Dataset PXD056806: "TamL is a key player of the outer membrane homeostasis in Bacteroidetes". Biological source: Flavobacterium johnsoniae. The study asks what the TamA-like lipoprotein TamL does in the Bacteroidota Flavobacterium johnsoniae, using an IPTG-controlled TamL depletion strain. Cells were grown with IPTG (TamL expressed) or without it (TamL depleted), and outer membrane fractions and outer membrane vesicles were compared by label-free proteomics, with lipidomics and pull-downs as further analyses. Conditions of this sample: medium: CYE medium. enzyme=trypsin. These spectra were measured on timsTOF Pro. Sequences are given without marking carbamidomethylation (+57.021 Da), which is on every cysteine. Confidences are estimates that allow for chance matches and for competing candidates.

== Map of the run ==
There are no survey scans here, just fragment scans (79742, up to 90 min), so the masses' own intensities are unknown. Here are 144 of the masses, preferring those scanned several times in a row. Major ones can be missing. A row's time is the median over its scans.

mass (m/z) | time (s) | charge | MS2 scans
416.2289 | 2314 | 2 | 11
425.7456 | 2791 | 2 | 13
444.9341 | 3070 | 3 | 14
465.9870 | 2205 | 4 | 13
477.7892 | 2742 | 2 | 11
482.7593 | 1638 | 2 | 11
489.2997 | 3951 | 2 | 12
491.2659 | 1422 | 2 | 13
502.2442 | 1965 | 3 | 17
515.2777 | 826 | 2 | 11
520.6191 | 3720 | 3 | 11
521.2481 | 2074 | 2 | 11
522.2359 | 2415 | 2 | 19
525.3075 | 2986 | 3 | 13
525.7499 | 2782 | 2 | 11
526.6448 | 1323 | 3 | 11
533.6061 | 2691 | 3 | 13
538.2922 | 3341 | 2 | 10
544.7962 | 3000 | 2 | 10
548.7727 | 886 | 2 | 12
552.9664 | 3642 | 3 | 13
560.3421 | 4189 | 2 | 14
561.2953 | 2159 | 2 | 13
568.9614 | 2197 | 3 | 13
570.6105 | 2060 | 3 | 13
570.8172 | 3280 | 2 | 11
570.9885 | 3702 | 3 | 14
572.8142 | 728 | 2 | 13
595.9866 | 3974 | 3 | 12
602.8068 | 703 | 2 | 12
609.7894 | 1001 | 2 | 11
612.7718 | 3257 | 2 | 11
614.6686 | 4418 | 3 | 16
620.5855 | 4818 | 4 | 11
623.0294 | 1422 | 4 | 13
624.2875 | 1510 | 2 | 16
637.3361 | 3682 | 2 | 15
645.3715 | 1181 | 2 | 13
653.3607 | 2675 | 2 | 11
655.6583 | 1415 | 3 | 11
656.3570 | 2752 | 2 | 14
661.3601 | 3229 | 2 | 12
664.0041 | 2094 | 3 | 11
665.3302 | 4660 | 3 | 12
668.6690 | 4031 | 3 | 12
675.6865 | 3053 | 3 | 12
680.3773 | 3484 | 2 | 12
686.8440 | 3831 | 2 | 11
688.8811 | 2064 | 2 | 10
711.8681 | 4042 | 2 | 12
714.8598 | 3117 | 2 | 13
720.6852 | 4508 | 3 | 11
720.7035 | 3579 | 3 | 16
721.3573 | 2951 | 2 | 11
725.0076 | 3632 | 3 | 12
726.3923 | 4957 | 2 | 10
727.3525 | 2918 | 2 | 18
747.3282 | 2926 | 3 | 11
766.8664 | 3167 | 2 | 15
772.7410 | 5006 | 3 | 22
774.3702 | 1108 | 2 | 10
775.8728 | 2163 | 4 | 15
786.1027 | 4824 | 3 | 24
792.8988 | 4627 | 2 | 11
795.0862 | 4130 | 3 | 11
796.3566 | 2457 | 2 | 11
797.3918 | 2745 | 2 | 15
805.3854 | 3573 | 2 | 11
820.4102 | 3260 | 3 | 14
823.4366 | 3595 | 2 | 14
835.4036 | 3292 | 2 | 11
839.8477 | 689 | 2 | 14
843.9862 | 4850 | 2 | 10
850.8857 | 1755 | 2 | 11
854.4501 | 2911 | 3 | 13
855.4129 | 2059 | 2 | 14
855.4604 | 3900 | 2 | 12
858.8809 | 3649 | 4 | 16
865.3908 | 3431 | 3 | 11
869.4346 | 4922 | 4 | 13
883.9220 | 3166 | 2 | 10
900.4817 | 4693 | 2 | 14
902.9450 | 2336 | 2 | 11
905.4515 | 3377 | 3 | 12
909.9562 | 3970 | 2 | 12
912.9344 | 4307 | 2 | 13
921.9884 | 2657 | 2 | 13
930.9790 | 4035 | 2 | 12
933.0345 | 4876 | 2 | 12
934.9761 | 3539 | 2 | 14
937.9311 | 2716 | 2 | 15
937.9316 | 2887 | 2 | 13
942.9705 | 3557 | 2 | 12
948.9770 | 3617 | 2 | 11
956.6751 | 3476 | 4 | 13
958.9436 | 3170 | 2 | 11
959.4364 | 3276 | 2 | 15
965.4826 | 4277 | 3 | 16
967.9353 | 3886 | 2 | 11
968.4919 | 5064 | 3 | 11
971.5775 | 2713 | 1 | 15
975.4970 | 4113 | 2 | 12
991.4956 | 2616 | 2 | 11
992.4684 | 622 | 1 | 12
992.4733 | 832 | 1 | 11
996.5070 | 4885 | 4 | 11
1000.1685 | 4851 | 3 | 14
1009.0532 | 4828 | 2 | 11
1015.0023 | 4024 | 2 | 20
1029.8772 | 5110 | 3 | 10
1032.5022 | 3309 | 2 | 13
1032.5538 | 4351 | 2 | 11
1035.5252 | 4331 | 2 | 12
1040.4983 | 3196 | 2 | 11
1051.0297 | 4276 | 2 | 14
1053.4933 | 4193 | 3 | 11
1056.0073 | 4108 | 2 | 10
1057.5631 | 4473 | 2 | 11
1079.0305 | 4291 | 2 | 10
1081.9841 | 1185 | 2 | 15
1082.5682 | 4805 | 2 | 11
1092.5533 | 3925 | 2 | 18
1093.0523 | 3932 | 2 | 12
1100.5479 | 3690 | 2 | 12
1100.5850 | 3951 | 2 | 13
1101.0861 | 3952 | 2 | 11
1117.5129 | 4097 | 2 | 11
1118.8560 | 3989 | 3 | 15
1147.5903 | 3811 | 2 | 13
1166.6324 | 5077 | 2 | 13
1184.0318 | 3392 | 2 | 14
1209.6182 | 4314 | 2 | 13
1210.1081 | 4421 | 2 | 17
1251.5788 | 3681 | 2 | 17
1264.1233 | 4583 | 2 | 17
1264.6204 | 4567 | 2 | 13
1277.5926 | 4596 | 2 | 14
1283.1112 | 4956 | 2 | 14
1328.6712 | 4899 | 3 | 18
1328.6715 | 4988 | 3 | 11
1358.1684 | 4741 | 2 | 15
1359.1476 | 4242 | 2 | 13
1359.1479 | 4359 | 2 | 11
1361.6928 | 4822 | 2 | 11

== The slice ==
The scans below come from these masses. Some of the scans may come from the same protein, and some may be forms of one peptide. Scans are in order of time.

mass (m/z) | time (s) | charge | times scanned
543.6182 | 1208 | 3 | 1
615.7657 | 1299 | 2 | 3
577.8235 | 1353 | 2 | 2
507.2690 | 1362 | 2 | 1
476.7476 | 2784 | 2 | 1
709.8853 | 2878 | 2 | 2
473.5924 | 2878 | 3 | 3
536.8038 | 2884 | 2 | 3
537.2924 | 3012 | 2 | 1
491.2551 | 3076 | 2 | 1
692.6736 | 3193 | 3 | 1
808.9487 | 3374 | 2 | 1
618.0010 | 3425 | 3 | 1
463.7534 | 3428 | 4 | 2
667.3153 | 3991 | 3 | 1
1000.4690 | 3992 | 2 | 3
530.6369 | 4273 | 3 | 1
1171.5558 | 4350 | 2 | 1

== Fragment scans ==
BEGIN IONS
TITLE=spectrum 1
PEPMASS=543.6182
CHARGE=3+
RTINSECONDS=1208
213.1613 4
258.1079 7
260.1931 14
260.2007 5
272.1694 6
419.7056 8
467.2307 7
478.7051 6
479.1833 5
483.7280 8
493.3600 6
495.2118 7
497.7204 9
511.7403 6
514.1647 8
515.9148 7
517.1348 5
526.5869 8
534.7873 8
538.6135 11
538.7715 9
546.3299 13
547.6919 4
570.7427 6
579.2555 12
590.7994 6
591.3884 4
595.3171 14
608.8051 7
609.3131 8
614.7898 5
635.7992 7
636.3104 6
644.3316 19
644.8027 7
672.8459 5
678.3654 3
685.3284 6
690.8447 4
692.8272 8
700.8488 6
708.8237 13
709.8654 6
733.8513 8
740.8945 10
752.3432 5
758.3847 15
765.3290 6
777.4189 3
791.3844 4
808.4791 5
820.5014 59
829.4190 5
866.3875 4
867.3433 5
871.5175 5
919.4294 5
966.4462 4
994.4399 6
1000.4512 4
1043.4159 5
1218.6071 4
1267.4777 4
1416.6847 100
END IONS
Assignment: LVEAGAGGREEHYLK (prob. 0.90)
Ion assignments:
1416.6847  y13
644.3316  y12++
758.3847  y14++
260.1931  y2
608.8051  y11++
258.1079  int(EAG)
685.3284  b13++
213.1613  b2

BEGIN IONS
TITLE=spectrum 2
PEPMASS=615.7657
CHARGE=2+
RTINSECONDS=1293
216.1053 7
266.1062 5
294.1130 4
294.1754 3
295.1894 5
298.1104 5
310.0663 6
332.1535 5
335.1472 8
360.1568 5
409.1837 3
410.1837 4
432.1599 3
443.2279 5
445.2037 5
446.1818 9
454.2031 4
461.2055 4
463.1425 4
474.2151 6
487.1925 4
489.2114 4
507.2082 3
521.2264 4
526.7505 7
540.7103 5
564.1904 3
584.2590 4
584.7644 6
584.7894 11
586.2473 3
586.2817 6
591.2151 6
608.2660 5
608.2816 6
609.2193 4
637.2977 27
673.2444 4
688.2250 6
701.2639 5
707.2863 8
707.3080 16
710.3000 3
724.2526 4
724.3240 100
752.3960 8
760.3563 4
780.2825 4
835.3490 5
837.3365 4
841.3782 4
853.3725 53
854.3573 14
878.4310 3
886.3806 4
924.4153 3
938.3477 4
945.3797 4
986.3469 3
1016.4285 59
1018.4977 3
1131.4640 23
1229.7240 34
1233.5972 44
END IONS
Assignment: VDYESNNDFK (prob. 0.99)
Ion assignments:
724.3240  y6
1016.4285  y8
853.3725  y7
637.2977  y5
1131.4640  y9
707.3080  y6-NH3
835.3490  y7-H2O
360.1568  b3-H2O
507.2082  b4
294.1754  y2

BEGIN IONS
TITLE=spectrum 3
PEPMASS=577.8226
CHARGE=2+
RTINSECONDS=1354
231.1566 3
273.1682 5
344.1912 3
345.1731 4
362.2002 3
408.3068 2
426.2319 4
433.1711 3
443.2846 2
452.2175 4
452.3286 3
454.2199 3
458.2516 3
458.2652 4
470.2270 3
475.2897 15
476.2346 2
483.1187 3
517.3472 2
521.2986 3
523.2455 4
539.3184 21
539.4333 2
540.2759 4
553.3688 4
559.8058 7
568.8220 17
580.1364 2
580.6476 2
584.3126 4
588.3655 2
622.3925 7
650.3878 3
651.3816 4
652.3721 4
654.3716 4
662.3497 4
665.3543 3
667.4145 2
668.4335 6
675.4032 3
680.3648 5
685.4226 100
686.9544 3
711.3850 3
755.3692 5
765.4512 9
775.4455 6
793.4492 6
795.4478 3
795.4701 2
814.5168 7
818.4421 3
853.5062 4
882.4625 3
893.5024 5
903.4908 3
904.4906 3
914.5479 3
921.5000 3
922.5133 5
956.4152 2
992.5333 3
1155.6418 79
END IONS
Assignment: EPKDPLKAEK (prob. 0.30); EPKDLPKAEK (prob. 0.30)
Two adjacent residues could be the other way round.
Ion assignments under the best match:
685.4226  y6
539.3184  int(PLKAE)
568.8220  parent-H2O++
475.2897  y4
680.3648  b6
452.2175  b4-H2O
662.3497  b6-H2O
458.2652  y4-NH3
652.3721  a6
470.2270  b4
667.4145  y6-H2O

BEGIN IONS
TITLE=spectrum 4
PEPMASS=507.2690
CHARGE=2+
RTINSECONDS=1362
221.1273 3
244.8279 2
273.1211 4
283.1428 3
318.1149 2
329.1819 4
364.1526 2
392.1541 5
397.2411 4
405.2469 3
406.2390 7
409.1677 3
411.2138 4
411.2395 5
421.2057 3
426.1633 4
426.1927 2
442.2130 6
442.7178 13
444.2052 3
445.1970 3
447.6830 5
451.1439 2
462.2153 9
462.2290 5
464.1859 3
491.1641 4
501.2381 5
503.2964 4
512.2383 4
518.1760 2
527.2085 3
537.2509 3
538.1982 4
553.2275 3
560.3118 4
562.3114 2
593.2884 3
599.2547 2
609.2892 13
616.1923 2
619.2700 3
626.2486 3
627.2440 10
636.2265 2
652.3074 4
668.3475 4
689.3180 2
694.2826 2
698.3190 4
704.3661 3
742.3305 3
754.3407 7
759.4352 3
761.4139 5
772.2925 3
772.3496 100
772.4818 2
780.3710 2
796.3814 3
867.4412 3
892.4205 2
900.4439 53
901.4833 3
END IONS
Assignment: IKYFDEAK (prob. 0.99)
Ion assignments:
772.3496  y6
900.4439  y7
609.2892  y5
462.2153  y4
754.3407  y6-H2O
442.2130  y7-NH3++
426.1633  int(YFD)
329.1819  y3-H2O
867.4412  b7
796.3814  b6
444.2052  y4-H2O
445.1970  y4-NH3
405.2469  b3

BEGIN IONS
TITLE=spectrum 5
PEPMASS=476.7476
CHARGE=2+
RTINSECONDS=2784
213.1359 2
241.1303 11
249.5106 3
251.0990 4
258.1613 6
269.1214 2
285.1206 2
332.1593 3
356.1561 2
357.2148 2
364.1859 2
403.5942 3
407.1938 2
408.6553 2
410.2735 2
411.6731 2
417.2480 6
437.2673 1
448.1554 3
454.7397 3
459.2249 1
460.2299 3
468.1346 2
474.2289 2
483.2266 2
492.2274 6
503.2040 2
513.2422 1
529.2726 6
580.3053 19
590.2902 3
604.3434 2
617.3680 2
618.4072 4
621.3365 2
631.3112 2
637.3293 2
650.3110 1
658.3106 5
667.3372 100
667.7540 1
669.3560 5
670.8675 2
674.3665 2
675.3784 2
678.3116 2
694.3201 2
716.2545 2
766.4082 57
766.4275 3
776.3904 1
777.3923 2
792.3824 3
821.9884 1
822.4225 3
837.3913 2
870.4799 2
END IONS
Assignment: WVSYLER (prob. 0.99)
Ion assignments:
667.3372  y5
766.4082  y6
580.3053  y4
258.1613  a2
417.2480  y3
364.1859  int(SYL)
650.3110  y5-NH3

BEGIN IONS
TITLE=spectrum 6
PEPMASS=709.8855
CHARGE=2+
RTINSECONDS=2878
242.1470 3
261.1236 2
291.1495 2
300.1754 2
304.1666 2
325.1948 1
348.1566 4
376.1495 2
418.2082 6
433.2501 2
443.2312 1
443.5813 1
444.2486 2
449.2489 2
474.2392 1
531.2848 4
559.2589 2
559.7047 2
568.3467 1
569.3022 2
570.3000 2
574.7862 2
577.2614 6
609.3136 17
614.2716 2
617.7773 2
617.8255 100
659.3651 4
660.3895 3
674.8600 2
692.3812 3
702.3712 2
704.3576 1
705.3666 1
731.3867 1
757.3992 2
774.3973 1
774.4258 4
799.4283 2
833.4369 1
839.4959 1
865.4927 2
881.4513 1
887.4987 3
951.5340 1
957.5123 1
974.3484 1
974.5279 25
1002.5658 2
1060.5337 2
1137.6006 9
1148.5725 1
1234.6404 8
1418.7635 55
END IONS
Assignment: AIPYSIDKLQDR (prob. 0.99)
Ion assignments:
617.8255  y10++
1418.7635  parent
974.5279  y8
609.3136  y10-NH3++
1137.6006  y9
1234.6404  y10
418.2082  y3
531.2848  y4
348.1566  int(PYS)
887.4987  y7
261.1236  int(PY)
444.2486  y7++
569.3022  y9++
774.3973  y6
704.3576  int(PYSIDK)
957.5123  y8-NH3

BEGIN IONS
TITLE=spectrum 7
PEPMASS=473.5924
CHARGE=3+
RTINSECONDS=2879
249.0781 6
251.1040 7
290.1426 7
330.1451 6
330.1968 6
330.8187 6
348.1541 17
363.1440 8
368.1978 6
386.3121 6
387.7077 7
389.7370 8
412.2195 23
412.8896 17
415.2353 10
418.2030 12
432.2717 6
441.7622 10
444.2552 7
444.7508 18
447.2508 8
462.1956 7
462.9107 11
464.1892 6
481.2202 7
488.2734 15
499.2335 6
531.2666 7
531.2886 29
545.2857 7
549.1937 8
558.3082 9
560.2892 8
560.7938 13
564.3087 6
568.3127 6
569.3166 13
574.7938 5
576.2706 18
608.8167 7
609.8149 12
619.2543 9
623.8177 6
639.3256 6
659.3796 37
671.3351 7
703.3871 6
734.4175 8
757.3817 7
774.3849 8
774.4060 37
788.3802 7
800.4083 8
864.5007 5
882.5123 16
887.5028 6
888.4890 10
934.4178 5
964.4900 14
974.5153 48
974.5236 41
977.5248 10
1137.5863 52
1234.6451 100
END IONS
The same neutral mass as scan 6, at another charge and at about the same time. Recurring here: that scan's y3, y4, y6, y7, y7++, y8, y9 and y10.
Assignment: AIPYSIDKLQDR (prob. 0.99)
Ion assignments:
1234.6451  y10
1137.5863  y9
974.5236  y8
774.4060  y6
659.3796  y5
531.2886  y4
412.2195  y10+++
444.7508  b8++
348.1541  int(PYS)
560.7938  y9-NH3++
418.2030  y3
888.4890  b8
560.2892  y9-H2O++
251.1040  int(YS)
387.7077  y6++
290.1426  y2
757.3817  y6-NH3
608.8167  y10-H2O++
444.2552  y7++
330.1968  y5++
887.5028  y7
330.1451  int(PYS-H2O)

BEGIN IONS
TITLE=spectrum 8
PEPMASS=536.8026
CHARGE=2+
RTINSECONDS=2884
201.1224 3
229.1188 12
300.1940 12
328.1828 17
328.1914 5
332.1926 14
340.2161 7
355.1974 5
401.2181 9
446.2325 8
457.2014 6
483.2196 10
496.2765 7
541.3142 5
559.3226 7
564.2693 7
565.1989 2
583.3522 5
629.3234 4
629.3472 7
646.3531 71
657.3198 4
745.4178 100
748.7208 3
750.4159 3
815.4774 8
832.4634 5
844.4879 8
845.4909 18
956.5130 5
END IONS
Assignment: DLVVSLNGQK (prob. 0.99)
Ion assignments:
745.4178  y7
646.3531  y6
328.1828  b3
332.1926  y3
229.1188  b2
300.1940  a3
844.4879  y8
446.2325  y4
496.2765  b5-H2O
559.3226  y5
629.3234  y6-NH3
201.1224  a2

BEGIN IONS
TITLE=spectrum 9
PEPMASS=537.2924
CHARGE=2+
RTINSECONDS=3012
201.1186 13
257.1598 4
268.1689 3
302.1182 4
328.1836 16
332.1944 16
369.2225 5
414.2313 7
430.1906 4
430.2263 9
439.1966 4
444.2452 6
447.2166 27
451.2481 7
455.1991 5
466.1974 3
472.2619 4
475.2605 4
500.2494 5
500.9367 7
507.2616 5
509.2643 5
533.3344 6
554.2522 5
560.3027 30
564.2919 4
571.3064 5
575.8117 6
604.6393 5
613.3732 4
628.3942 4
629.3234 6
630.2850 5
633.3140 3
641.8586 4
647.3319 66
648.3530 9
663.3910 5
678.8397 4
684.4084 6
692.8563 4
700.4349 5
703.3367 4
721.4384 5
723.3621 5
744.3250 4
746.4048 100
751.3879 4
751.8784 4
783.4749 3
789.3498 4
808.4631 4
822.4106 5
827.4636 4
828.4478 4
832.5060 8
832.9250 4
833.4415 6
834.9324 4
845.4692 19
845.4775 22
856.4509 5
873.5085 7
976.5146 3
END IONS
Relative to scan 8, this peptide measures about 0.98 Da heavier. Recurring here: that scan's b3 and y3. Moved by the same mass: scan 8's y4 to 447.2166, y5 to 560.3027, y6 to 647.3319, y7 to 746.4048, y8 to 845.4692.
Assignment: DLVVSLN[Deamidated]GQK (prob. 0.98)
Ion assignments:
746.4048  y7
647.3319  y6
560.3027  y5
447.2166  y4
845.4692  y8
328.1836  b3
332.1944  y3
414.2313  y8-H2O++
629.3234  y6-H2O
828.4478  y8-NH3
430.1906  y4-NH3
257.1598  y2-H2O
827.4636  y8-H2O

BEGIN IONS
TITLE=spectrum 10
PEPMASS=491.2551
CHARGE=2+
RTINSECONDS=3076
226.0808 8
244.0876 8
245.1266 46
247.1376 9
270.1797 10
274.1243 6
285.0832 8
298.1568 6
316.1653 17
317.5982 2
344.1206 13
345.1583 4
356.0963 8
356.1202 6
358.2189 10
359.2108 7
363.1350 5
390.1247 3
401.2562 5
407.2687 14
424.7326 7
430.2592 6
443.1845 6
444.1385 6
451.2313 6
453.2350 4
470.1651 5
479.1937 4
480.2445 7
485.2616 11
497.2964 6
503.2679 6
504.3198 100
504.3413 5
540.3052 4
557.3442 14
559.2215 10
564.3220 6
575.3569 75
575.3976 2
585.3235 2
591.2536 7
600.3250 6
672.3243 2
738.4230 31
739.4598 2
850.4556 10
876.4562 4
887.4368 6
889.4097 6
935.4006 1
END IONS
Assignment: DQYAPFIK (prob. 0.99)
Ion assignments:
504.3198  y4
575.3569  y5
245.1266  int(PF)
738.4230  y6
316.1653  int(APF)
407.2687  y3
226.0808  b2-H2O
390.1247  b3-NH3

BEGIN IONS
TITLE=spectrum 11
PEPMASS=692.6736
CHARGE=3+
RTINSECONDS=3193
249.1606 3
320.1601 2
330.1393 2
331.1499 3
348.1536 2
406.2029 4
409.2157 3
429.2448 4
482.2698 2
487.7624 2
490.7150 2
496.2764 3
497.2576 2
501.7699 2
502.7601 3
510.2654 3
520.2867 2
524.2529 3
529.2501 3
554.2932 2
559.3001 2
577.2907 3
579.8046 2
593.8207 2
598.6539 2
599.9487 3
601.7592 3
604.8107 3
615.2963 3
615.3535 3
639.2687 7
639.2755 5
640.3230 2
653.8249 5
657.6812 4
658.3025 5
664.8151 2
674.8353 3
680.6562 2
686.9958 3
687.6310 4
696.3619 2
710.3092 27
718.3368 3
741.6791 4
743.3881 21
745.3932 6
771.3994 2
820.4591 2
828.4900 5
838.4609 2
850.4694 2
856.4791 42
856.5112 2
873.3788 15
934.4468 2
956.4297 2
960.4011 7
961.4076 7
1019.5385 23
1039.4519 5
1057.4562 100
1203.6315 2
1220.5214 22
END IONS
Assignment: IKGDTVEIYPSYADDAYR (prob. 0.99)
Ion assignments:
1057.4562  y9
856.4791  b8
710.3092  y6
1019.5385  b9
1220.5214  y10
743.3881  b7
873.3788  y7
961.4076  y8 isotope
960.4011  y8
639.2755  y5
1039.4519  y9-H2O
658.3025  y11-H2O++
601.7592  y10-H2O++
524.2529  y4
510.2654  b9++
686.9958  parent-NH3+++
674.8353  b12-H2O++
409.2157  y3
838.4609  b8-H2O
348.1536  int(YPS)
501.7699  b9-NH3++
1203.6315  b11

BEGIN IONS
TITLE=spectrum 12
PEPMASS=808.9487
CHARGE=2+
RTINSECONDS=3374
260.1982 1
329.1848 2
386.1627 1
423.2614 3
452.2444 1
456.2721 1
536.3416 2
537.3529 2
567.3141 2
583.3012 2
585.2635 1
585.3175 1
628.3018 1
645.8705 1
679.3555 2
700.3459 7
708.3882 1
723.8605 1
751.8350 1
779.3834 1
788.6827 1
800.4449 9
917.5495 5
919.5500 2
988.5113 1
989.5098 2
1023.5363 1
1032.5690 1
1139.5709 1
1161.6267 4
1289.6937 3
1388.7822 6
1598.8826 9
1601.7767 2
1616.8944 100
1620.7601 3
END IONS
Assignment: EVVKEDPNGILYLK (prob. 0.99)
Ion assignments:
1616.8944  parent
800.4449  parent-NH3++
700.3459  b6
1388.7822  y12
917.5495  y8
1161.6267  y10
423.2614  y3
1289.6937  y11
536.3416  y4
567.3141  b5-H2O
679.3555  b12++
779.3834  b7-H2O
1032.5690  y9
585.3175  b5
260.1982  y2

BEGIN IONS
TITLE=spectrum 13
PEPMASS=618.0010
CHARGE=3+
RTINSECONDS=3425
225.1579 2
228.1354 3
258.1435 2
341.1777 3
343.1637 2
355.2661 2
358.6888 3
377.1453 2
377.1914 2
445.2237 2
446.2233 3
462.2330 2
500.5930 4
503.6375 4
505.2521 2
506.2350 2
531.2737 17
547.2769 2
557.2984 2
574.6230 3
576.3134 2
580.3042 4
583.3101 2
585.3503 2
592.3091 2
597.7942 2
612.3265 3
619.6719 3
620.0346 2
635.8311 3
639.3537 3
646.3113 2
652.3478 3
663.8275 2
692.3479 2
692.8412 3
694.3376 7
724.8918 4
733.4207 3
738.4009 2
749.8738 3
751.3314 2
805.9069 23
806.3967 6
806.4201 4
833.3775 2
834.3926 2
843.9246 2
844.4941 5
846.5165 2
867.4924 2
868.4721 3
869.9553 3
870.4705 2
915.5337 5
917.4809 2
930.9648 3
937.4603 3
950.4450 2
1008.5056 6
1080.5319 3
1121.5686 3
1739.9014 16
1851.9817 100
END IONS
Assignment: IKLNDFIADKYPGTEK (prob. 0.99)
Ion assignments:
1851.9817  parent
805.9069  y14++
531.2737  y5
694.3376  y6
1008.5056  y9
915.5337  b8
844.4941  b7
580.3042  y15+++
869.9553  y15++
1121.5686  y10
937.4603  y8
612.3265  parent-NH3+++
652.3478  b11-H2O++
692.3479  y12++
225.1579  b2-NH3
355.2661  b3
343.1637  int(LND)
377.1453  int(NDF)
258.1435  y2-H2O
738.4009  b13++

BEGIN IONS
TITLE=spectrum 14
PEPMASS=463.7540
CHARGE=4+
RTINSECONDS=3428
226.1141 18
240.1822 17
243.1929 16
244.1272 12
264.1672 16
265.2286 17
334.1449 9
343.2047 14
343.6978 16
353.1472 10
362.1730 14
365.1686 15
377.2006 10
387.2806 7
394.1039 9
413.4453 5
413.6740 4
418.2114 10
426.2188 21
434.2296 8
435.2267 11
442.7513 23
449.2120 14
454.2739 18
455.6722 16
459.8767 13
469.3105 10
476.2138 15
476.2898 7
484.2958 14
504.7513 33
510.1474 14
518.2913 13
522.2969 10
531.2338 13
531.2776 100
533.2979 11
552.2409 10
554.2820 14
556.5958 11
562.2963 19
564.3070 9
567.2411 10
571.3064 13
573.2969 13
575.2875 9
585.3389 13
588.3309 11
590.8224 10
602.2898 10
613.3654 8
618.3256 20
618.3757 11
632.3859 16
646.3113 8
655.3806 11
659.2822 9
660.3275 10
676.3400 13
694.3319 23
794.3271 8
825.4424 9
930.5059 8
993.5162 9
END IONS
Assignment: IKLNDFIADKYPGTEK (prob. 0.90)
Ion assignments:
531.2776  y5
504.7513  y9++
694.3319  y6
676.3400  y6-H2O
571.3064  b10-NH3++
377.2006  y3
469.3105  b4
434.2296  y4

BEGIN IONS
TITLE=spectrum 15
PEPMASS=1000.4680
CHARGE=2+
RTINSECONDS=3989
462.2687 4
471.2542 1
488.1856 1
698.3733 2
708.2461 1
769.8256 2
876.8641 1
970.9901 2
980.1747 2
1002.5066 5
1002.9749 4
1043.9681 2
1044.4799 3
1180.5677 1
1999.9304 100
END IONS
Assignment: KVENFDSDMNMNIIMAK (prob. 0.60)
Ion assignments:
1999.9304  parent
462.2687  y4
769.8256  b13++
471.2542  b4
1180.5677  y10

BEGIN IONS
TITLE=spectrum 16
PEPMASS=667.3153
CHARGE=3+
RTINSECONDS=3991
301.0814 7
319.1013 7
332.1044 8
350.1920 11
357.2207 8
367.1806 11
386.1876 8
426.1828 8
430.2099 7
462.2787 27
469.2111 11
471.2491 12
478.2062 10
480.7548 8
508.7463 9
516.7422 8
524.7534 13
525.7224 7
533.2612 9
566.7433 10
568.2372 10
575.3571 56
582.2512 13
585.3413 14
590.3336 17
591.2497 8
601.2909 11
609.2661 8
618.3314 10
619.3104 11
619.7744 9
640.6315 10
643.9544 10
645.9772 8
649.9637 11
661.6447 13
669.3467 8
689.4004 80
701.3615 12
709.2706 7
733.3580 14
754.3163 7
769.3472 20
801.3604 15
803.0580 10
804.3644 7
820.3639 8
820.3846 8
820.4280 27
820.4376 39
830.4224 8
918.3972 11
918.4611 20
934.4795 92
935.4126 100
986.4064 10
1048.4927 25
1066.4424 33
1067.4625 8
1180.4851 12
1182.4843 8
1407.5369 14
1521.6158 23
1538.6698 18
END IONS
Assignment: KVENFDSDMNMNIIMAK (prob. 0.99)
Ion assignments:
935.4126  b8
934.4795  y8
689.4004  y6
575.3571  y5
820.4376  y7
1066.4424  b9
462.2787  y4
1048.4927  y9-NH3
1521.6158  b13-NH3
1538.6698  b13
733.3580  b6
661.6447  parent-NH3+++
524.7534  y9-NH3++
471.2491  b4
1180.4851  b10
367.1806  b6++
601.2909  b5-NH3
918.3972  b8-NH3
618.3314  b5
533.2612  y9++
820.3846  b7

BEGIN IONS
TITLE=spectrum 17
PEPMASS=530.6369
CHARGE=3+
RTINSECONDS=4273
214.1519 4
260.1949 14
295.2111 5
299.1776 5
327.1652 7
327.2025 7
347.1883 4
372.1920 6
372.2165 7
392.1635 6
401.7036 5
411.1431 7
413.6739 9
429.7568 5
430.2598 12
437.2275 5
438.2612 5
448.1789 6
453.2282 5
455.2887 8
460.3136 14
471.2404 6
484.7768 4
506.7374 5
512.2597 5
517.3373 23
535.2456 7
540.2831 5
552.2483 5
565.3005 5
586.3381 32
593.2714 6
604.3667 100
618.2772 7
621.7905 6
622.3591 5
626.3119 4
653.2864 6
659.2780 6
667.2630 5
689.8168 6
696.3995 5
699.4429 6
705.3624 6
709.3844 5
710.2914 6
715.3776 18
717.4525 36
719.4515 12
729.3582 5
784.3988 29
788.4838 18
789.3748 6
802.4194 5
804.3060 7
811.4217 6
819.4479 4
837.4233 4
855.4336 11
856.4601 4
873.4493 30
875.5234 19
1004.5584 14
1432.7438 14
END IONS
Assignment: KVNLMESALSGSILK (prob. 0.99)
Ion assignments:
604.3667  y6
717.4525  y7
586.3381  b5
873.4493  b8
784.3988  b7-H2O
517.3373  y5
875.5234  y9
715.3776  b6
788.4838  y8
260.1949  y2
460.3136  y4
1004.5584  y10
855.4336  b8-H2O
455.2887  b4
327.2025  int(VNL)
699.4429  y7-H2O
437.2275  b8++
429.7568  y9-NH3++
802.4194  b7
401.7036  b7++
438.2612  y9++

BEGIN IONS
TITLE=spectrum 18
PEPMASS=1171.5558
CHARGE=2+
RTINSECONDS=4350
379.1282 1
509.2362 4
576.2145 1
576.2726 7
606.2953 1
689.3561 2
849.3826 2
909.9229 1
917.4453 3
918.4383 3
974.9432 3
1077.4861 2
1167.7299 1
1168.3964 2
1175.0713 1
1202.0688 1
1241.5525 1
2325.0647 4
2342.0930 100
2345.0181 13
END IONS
Assignment: FFVDPNEDIYEGQVIGENTR (prob. 0.90)
Ion assignments:
2342.0930  parent
576.2726  y5
509.2362  b4
917.4453  y16++
974.9432  y17++
689.3561  y6
849.3826  b7
1077.4861  b9
606.2953  b5

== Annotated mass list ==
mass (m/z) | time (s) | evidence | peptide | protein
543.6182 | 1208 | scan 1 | LVEAGAGGREEHYLK | Cytochrome c assembly protein (A5FFP0)
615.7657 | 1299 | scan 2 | VDYESNNDFK | Cytochrome c assembly protein (A5FFP0)
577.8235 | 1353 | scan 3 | EPKDPLKAEK (only a guess) | -
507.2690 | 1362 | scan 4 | IKYFDEAK | Zinc metalloprotease (A5FKS9)
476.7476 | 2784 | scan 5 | WVSYLER | Cytochrome c assembly protein (A5FFP0)
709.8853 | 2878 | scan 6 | AIPYSIDKLQDR | bipA
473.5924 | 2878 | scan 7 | AIPYSIDKLQDR | bipA
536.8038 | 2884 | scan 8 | DLVVSLNGQK | Zinc metalloprotease (A5FKS9)
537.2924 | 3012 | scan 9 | DLVVSLN[Deamidated]GQK | Zinc metalloprotease (A5FKS9)
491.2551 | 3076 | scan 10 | DQYAPFIK | Cytochrome c assembly protein (A5FFP0)
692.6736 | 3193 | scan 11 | IKGDTVEIYPSYADDAYR | uvrB
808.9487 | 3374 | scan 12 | EVVKEDPNGILYLK | Cytochrome c assembly protein (A5FFP0)
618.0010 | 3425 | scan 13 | IKLNDFIADKYPGTEK | Cytochrome c assembly protein (A5FFP0)
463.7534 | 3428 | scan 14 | IKLNDFIADKYPGTEK | Cytochrome c assembly protein (A5FFP0)
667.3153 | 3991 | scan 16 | KVENFDSDMNMNIIMAK | Zinc metalloprotease (A5FKS9)
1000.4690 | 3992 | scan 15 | KVENFDSDMNMNIIMAK (uncertain) | Zinc metalloprotease (A5FKS9), if the peptide is right
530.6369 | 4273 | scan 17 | KVNLMESALSGSILK | Cytochrome c assembly protein (A5FFP0)
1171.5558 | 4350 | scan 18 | FFVDPNEDIYEGQVIGENTR | bipA

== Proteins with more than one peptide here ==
- Scans 1, 2, 5, 10, 12, 13, 14 and 17: 7 peptides of Cytochrome c assembly protein (Fjoh_2951, A5FFP0). These scans cover residues 178-206, 290-299, 357-372, 621-628, 664-678 and 690-696 of its 1074 residues.
- Scans 4, 8, 9 and 16: 3 peptides of Zinc metalloprotease (Fjoh_1159, A5FKS9). These scans cover residues 167-183 and 239-256 of its 447 residues. Scan 15 may belong here too.
- Scans 6, 7 and 18: 2 peptides of Large ribosomal subunit assembly factor BipA (bipA, A0A1M5JGF5). These scans cover residues 492-503 and 506-525 of its 598 residues.